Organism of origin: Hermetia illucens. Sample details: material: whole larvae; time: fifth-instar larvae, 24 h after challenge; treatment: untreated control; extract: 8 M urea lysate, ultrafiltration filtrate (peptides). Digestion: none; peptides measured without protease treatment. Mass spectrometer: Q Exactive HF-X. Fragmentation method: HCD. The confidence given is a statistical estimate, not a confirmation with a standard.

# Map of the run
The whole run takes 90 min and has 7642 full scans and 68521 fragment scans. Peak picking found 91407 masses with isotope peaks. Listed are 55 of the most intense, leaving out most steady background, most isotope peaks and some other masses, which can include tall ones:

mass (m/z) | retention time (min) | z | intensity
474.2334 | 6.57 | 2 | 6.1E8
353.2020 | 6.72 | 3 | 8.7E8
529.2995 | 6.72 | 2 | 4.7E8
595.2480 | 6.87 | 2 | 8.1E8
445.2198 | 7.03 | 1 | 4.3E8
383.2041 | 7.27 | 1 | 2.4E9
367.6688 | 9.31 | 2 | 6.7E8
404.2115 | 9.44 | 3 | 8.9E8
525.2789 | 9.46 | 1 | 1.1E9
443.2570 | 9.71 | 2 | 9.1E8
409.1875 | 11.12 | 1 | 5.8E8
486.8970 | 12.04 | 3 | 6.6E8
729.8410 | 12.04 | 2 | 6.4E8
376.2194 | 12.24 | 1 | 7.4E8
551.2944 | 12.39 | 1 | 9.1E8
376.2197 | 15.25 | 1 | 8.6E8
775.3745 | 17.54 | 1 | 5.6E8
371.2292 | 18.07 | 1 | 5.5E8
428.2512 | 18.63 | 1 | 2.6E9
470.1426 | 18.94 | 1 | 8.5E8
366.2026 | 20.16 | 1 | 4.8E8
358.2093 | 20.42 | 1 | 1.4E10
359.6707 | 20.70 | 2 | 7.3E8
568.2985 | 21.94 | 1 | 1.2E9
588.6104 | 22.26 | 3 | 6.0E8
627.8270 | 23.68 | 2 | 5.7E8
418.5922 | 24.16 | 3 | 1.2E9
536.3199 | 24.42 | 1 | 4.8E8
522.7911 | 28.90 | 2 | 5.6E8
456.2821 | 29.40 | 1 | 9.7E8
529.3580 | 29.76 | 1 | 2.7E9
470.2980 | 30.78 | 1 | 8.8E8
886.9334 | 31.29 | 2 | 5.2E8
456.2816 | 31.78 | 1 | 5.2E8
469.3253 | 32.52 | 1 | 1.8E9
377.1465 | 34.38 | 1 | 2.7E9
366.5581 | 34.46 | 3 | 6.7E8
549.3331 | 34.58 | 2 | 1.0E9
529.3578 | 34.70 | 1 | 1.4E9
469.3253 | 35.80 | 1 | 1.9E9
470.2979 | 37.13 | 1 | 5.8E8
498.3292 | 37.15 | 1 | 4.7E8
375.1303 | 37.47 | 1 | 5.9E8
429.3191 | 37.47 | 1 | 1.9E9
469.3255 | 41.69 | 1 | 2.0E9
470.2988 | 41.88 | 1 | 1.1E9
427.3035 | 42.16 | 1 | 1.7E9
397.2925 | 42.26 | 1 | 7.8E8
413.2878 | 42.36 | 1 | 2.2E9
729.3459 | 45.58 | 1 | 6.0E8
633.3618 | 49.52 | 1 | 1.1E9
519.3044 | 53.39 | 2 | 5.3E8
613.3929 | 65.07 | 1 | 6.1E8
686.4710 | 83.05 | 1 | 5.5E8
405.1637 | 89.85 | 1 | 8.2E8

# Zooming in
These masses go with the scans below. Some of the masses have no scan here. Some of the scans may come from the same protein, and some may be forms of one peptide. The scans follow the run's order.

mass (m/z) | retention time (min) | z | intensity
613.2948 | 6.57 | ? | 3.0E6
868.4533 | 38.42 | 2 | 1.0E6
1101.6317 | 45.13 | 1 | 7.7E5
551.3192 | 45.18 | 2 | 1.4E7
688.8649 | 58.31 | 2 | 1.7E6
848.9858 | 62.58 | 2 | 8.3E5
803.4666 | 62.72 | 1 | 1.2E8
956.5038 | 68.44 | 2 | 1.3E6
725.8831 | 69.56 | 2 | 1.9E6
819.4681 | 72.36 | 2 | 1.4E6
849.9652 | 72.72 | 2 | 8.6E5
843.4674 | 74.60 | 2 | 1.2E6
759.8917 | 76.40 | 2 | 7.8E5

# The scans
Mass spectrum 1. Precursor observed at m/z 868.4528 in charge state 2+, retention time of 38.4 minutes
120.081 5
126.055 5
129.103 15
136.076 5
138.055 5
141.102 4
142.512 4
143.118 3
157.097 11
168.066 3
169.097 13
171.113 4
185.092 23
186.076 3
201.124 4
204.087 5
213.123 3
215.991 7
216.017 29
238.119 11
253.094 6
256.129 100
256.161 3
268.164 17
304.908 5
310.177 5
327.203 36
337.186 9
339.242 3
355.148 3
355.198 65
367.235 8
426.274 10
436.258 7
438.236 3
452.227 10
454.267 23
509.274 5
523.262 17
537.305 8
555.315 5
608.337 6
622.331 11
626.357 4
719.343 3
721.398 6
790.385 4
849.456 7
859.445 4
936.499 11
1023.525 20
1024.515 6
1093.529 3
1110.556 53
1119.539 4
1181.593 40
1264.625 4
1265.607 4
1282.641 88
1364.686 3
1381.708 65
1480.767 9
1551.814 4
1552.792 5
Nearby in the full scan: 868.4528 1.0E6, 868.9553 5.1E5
Explained peaks: 136.076 is imm. Y, 141.102 is int PA-CO, 143.118 is int AV-CO, 157.097 is a2, 169.097 is int PA, 171.113 is int AV, 185.092 is b2, 201.124 is int VT, 238.119 is b3-H2O, 256.129 is b3, 268.164 is int PAV, 327.203 is a4, 337.186 is b4-H2O, 355.198 is b4, 367.235 is int PAVV, 426.274 is a5, 436.258 is b5-H2O, 452.227 is y3, 454.267 is b5, 523.262 is y4, 537.305 is b6-H2O, 555.315 is b6, 608.337 is b7-H2O, 622.331 is y5, 626.357 is b7, 721.398 is y6, 849.456 is y7, 859.445 is prec-H2O++, 936.499 is y8, 1023.525 is y9, 1093.529 is y10-NH3, 1110.556 is y10, 1181.593 is y11, 1264.625 is y12-H2O, 1265.607 is y12-NH3, 1282.641 is y12, 1364.686 is y13-NH3, 1381.708 is y13, 1480.767 is y14, 1551.814 is y15
Sequence: SPAVVTASSSQVVARNY
Confidence: very strong

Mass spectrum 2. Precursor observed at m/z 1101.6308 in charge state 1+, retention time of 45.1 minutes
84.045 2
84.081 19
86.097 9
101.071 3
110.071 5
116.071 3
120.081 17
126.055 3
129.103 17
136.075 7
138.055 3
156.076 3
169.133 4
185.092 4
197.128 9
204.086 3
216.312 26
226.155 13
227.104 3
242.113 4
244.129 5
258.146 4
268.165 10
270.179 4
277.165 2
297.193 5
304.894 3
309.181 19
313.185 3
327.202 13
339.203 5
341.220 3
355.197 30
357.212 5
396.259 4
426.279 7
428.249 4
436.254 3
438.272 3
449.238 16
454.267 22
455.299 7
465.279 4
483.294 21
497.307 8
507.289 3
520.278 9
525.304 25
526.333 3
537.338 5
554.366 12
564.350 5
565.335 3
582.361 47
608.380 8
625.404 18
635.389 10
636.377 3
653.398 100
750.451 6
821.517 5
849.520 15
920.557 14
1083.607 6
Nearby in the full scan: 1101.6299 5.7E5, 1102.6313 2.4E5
Explained peaks: 84.081 is imm. K-NH3, 86.097 is imm. L/I, 136.075 is imm. Y, 169.133 is int PV-CO, 185.092 is int PS, 197.128 is int PV, 226.155 is b2, 242.113 is int PSG, 258.146 is int SGL, 268.165 is int VAP, 270.179 is int GLV, 313.185 is b3, 339.203 is int APVA, 341.220 is int GLVA, 355.197 is int PSGL, 357.212 is int SGLV, 449.238 is y4, 454.267 is int PSGLV, 455.299 is a5, 465.279 is b5-H2O, 483.294 is b5, 520.278 is y5, 525.304 is int PSGLVA, 554.366 is a6, 564.350 is b6-H2O, 565.335 is b6-NH3, 582.361 is b6, 625.404 is a7, 635.389 is b7-H2O, 636.377 is b7-NH3, 653.398 is b7, 750.451 is b8, 849.520 is b9, 920.557 is b10
Sequence: KPSGLVAPVAY
Confidence: very strong

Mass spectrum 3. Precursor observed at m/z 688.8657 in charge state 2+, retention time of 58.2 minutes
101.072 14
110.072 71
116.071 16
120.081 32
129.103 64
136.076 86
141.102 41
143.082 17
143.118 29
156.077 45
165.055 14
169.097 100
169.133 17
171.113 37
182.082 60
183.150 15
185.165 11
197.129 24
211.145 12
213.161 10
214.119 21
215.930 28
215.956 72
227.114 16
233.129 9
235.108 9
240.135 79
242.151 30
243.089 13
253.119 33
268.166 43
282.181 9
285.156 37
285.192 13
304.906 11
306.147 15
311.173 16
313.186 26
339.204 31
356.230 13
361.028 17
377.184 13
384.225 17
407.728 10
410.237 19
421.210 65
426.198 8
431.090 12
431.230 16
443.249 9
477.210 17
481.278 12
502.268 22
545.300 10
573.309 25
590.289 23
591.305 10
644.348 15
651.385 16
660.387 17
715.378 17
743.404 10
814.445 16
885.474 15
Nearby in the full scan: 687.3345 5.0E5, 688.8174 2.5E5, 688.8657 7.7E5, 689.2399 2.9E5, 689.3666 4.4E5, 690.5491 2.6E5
Explained peaks: 136.076 is imm. Y, 143.118 is a2, 171.113 is b2, 182.082 is y1, 214.119 is int AAA, 235.108 is y2-H2O, 240.135 is int AAP, 242.151 is b3, 253.119 is y2, 268.166 is int APV, 285.156 is int AAAA, 285.192 is a4, 306.147 is y3-H2O, 311.173 is int AAAP, 313.186 is b4, 339.204 is int AAPV, 356.230 is a5, 377.184 is int AYAA, 384.225 is b5, 421.210 is y4, 431.230 is int PVAY, 481.278 is b6, 502.268 is int PVAYA, 651.385 is b8, 814.445 is b9, 885.474 is b10
Sequence: VAAAAPVAYAAPAAY
Confidence: very strong

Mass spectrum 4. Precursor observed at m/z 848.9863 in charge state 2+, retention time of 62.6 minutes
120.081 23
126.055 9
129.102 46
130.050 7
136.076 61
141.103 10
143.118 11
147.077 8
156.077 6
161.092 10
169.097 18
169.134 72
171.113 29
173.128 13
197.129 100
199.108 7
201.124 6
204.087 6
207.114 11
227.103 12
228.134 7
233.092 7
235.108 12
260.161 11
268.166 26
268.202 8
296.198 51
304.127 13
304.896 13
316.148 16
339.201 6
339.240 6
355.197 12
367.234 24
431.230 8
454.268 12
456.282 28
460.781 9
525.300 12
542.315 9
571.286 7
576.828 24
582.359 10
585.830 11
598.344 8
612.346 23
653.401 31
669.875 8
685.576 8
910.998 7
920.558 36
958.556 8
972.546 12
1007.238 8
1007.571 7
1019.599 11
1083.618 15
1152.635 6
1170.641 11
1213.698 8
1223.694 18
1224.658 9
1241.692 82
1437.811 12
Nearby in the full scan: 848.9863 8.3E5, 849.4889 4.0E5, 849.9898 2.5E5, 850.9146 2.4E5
Against scan 2, this peptide measures about 595.33 Da heavier. Recurring here: that scan's b6, b7 and b10.
Explained peaks: 136.076 is imm. Y, 161.092 is y2, 260.161 is y3, 268.166 is int VAP, 296.198 is int PVV, 339.201 is int APVA, 355.197 is int PSGL, 367.234 is int VAPV, 431.230 is int PVAY, 454.268 is int PSGLV, 456.282 is y5, 460.781 is b10++, 525.300 is int PSGLVA, 542.315 is b11++, 576.828 is b12-H2O++, 582.359 is b6, 585.830 is b12++, 612.346 is b13-H2O++, 653.401 is b7, 669.875 is b14++, 920.558 is b10, 1083.618 is b11, 1152.635 is b12-H2O, 1213.698 is a13, 1224.658 is b13-NH3, 1241.692 is b13, 1437.811 is b15
Sequence: KPSGLVAPVAYSAPVVAA
Confidence: very strong

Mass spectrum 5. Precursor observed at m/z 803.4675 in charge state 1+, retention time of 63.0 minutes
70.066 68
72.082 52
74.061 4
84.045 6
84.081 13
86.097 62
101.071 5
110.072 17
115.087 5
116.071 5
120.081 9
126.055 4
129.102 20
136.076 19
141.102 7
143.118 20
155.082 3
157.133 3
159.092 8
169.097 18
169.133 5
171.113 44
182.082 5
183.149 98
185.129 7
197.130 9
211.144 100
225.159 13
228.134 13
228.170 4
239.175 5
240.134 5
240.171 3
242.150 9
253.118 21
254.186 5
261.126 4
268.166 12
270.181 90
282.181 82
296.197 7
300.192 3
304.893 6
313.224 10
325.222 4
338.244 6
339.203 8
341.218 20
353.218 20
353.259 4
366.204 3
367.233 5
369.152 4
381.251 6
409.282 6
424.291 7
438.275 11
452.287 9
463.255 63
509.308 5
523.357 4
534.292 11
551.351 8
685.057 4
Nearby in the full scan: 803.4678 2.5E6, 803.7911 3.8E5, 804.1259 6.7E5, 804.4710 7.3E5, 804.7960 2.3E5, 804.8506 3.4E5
Explained peaks: 70.066 is imm. P, 72.082 is imm. V, 86.097 is imm. L/I, 136.076 is imm. Y, 141.102 is int AP-CO, 143.118 is a2, 157.133 is int IA-CO, 169.097 is int AP, 171.113 is b2, 182.082 is y1, 183.149 is int PI-CO, 185.129 is int IA, 211.144 is int PI, 253.118 is y2, 268.166 is int VAP, 270.181 is b3, 282.181 is int API, 313.224 is a4, 341.218 is b4, 353.218 is int APIA, 366.204 is y3, 381.251 is int IVAP, 438.275 is b5, 463.255 is y4, 523.357 is a6, 534.292 is y5, 551.351 is b6
Sequence: GIVAPIAY
Confidence: very weak
Other possibilities: GLVAPLAY, very weak; GIVAPLAY, very weak

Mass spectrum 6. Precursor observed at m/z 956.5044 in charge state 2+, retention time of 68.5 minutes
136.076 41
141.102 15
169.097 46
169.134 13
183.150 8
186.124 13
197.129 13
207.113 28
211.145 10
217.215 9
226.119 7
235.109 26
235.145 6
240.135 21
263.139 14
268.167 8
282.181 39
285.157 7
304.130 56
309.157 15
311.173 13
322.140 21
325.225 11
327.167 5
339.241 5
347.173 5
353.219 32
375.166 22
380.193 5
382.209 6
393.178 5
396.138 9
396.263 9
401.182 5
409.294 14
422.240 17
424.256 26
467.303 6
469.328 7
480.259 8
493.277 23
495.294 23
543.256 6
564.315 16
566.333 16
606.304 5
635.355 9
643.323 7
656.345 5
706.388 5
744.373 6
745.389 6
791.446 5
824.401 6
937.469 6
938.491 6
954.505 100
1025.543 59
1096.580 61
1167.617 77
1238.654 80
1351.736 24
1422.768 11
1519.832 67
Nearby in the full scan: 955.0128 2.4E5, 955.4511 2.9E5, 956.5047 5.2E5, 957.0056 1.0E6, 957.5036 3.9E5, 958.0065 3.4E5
Explained peaks: 136.076 is imm. Y, 141.102 is int AP-CO, 169.097 is int AP, 183.150 is int PL-CO, 207.113 is a2, 211.145 is int PL, 235.109 is b2, 240.135 is int APA, 282.181 is int PAL, 285.157 is int AAAA, 304.130 is b3-H2O, 311.173 is int AAAP, 322.140 is b3, 327.167 is int SAPA, 353.219 is int APAL, 375.166 is b4-H2O, 393.178 is b4, 424.256 is int PALAA, 480.259 is y4, 495.294 is int PALAAA, 543.256 is b6-H2O, 643.323 is y5, 656.345 is b7-H2O, 744.373 is y6, 745.389 is b8, 954.505 is y8, 1025.543 is y9, 1096.580 is y10, 1167.617 is y11, 1238.654 is y12, 1351.736 is y13, 1422.768 is y14, 1519.832 is y15
Sequence: AYSAPALAAAAPLTYAARY
Confidence: very strong

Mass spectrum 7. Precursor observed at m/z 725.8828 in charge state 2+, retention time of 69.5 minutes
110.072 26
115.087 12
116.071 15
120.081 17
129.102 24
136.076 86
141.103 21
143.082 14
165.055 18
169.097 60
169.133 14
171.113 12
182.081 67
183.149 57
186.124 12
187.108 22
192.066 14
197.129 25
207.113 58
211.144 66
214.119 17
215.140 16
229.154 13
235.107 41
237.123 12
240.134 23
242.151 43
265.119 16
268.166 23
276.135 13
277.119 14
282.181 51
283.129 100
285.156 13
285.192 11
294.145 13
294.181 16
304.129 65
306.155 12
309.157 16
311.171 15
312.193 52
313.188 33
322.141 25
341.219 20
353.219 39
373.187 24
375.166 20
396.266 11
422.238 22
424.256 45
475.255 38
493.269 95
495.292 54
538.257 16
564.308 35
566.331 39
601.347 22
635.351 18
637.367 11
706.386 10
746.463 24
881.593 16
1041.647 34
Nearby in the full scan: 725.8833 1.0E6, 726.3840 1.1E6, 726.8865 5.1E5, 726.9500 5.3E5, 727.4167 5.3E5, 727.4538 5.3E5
Relative to scan 6, the neutral mass is about 461.24 Da lighter. The peaks in common include that scan's b2 and b3. Shifted by that mass: that scan's y5 to 182.081 (y1 here), y6 to 283.129 (y2 here), y8 to 493.269 (y4 here), y9 to 564.308 (y5 here), y10 to 635.351 (y6 here).
Explained peaks: 136.076 is imm. Y, 182.081 is y1, 207.113 is a2, 214.119 is int AAA, 235.107 is b2, 240.134 is int APA, 265.119 is y2-H2O, 282.181 is int PAL, 283.129 is y2, 285.156 is int AAAA, 294.145 is a3, 294.181 is int PLT-H2O, 304.129 is b3-H2O, 311.171 is int AAAP, 312.193 is int PLT, 322.141 is b3, 353.219 is int APAL, 375.166 is b4-H2O, 424.256 is int PALAA, 475.255 is y4-H2O, 493.269 is y4, 495.292 is int PALAAA, 564.308 is y5, 635.351 is y6, 706.386 is y7
Sequence: AYSAPALAAAAPLTY
Confidence: very strong

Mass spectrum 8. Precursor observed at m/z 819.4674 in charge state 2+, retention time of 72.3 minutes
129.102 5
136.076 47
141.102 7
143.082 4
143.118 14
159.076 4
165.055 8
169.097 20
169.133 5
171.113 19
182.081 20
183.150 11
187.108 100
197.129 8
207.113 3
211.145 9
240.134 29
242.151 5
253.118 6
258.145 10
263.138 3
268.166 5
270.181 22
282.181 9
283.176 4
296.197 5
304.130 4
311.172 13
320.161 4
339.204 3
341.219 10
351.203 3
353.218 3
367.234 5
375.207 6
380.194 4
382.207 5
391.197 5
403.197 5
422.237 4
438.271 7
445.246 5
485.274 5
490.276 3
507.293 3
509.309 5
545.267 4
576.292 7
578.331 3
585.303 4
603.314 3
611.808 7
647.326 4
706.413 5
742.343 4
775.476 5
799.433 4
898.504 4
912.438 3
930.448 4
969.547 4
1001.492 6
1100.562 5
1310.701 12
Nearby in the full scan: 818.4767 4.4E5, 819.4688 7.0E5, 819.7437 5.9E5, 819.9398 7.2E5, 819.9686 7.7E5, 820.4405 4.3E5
Explained peaks: 136.076 is imm. Y, 143.082 is int AA, 143.118 is a2, 159.076 is int SA, 169.097 is y2-H2O, 169.133 is int PV-CO, 171.113 is b2, 183.150 is int PI-CO, 187.108 is y2, 197.129 is int PV, 211.145 is int PI, 240.134 is y3-H2O, 242.151 is int VAA, 258.145 is y3, 268.166 is int VAP, 270.181 is b3, 282.181 is int API, 296.197 is int PVV, 311.172 is y4-H2O, 341.219 is b4, 353.218 is int APIA, 367.234 is int APVV, 438.271 is b5, 445.246 is int PIAY, 509.309 is int PVVAAA, 603.314 is int PIAYSA
Sequence: GIVAPIAYSAPVVAAAPA
Confidence: weak
Other possibilities: GLVAPLAYSAPVVAAAPA, weak

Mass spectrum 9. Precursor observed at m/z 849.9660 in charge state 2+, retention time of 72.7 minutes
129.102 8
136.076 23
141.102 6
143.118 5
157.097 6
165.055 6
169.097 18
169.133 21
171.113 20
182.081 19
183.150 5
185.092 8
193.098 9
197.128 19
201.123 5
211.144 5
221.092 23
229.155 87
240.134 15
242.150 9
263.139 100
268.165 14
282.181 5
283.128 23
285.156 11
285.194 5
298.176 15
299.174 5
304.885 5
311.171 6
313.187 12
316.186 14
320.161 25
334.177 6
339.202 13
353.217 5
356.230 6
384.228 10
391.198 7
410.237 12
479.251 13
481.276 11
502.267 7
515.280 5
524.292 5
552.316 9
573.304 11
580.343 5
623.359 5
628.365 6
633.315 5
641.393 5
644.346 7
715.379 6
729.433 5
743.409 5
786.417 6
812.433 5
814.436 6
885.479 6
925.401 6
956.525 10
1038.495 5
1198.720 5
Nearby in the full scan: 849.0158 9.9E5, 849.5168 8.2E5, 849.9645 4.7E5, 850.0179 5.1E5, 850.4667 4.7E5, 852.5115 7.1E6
Explained peaks: 136.076 is imm. Y, 143.118 is a2, 171.113 is b2, 240.134 is int AAP, 242.150 is b3, 263.139 is y2, 268.165 is int APV, 285.156 is int AAAA, 285.194 is a4, 311.171 is int AAAP, 313.187 is b4, 334.177 is y3, 339.202 is int AAPV, 356.230 is a5, 384.228 is b5, 410.237 is int PAAVA, 481.276 is b6, 502.267 is int PVAYA, 573.304 is int PVAYAA, 580.343 is b7, 743.409 is y8, 814.436 is b9, 885.479 is b10, 956.525 is b11
Sequence: VAAAAPVAYAAPAAVAAPF
Confidence: very strong

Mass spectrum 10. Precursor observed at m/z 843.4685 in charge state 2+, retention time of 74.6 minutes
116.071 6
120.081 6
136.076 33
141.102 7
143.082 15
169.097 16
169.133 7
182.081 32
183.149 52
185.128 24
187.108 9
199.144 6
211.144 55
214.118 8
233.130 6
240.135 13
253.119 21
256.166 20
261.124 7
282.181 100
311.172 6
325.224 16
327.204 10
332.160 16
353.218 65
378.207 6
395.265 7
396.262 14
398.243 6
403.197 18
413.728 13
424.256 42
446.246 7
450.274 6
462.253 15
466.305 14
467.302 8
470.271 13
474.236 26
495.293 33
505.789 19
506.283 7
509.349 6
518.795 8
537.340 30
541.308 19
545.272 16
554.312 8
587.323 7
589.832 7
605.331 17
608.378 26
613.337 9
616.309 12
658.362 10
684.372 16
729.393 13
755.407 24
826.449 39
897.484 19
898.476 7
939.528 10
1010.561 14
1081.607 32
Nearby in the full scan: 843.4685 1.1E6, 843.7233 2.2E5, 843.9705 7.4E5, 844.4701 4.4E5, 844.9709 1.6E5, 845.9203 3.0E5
Explained peaks: 136.076 is imm. Y, 182.081 is y1, 214.118 is int AAA, 240.135 is int AAP, 253.119 is y2, 256.166 is int AAL, 282.181 is int APL, 311.172 is int AAPA, 327.204 is int AALA, 353.218 is int PAAL, 403.197 is b4, 424.256 is int PAALA, 474.236 is b5, 495.293 is int PAALAA, 545.272 is b6, 605.331 is y6, 658.362 is b7, 729.393 is b8, 897.484 is b10, 1010.561 is b11, 1081.607 is b12
Sequence: YAAPAALAAPLAAAPLAY
Confidence: strong

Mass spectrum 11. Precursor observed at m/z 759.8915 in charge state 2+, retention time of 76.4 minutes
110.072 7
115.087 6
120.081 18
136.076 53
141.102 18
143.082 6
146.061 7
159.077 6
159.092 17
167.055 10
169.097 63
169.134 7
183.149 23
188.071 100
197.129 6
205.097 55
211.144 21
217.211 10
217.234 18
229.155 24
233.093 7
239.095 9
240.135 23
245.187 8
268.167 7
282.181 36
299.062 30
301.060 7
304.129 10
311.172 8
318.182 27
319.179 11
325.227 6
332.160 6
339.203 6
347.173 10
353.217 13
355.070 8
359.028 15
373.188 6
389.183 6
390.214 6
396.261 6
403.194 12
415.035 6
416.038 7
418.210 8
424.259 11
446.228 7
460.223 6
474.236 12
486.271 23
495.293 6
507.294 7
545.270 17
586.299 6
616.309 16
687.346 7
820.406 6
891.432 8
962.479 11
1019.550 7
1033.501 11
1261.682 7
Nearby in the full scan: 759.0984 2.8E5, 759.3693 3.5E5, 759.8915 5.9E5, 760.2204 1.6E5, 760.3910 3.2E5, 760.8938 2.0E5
Explained peaks: 115.087 is a2, 120.081 is imm. F, 136.076 is imm. Y, 143.082 is b2, 159.092 is imm. W, 205.097 is y1, 240.135 is int APA, 282.181 is int PAL, 311.172 is int APAA, 318.182 is y2, 319.179 is a4, 347.173 is b4, 353.217 is int APAL, 373.188 is int GFAP, 390.214 is a5, 418.210 is b5, 474.236 is int PAAYA, 486.271 is y4, 545.270 is int PAAYAA, 586.299 is b7, 820.406 is b9, 891.432 is b10, 962.479 is b11, 1033.501 is b12
Sequence: AAGFAPAAYAAAPALW
Confidence: very strong

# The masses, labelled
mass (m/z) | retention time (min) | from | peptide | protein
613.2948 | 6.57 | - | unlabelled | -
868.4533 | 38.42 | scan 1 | SPAVVTASSSQVVARNY | Cuticle protein 16.5 (A0A7R8YRH0)
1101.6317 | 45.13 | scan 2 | KPSGLVAPVAY | Cuticle protein 16.5 (A0A7R8YRH0)
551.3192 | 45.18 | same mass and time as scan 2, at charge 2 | KPSGLVAPVAY | Cuticle protein 16.5 (A0A7R8YRH0)
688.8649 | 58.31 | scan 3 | VAAAAPVAYAAPAAY | Cuticle protein 16.5 (A0A7R8YRH0)
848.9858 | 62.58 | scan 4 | KPSGLVAPVAYSAPVVAA | Cuticle protein 16.5 (A0A7R8YRH0)
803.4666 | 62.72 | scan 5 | GIVAPIAY (I or L uncertain) | a variant or close relative of Cuticle protein 16.5 (A0A7R8YRH0)
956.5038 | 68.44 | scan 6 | AYSAPALAAAAPLTYAARY | Cuticle protein 16.5 (A0A7R8YRH0)
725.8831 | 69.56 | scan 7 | AYSAPALAAAAPLTY | Cuticle protein 16.5 (A0A7R8YRH0)
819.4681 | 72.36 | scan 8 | GIVAPIAYSAPVVAAAPA (I or L uncertain) | a variant or close relative of Cuticle protein 16.5 (A0A7R8YRH0)
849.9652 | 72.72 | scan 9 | VAAAAPVAYAAPAAVAAPF | a variant or close relative of Cuticle protein 16.5 (A0A7R8YRH0)
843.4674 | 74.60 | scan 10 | YAAPAALAAPLAAAPLAY | Cuticle protein 16.5 (A0A7R8YRH0)
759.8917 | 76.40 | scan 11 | AAGFAPAAYAAAPALW | a variant or close relative of Cuticle protein 16.5 (A0A7R8YRH0)

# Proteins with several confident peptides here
- Scans 1, 2, 3, 4, 5, 6, 7, 8, 9, 10 and 11: 11 peptides of Cuticle protein 16.5 (HERILL_LOCUS5714, A0A7R8YRH0) or of its close relatives.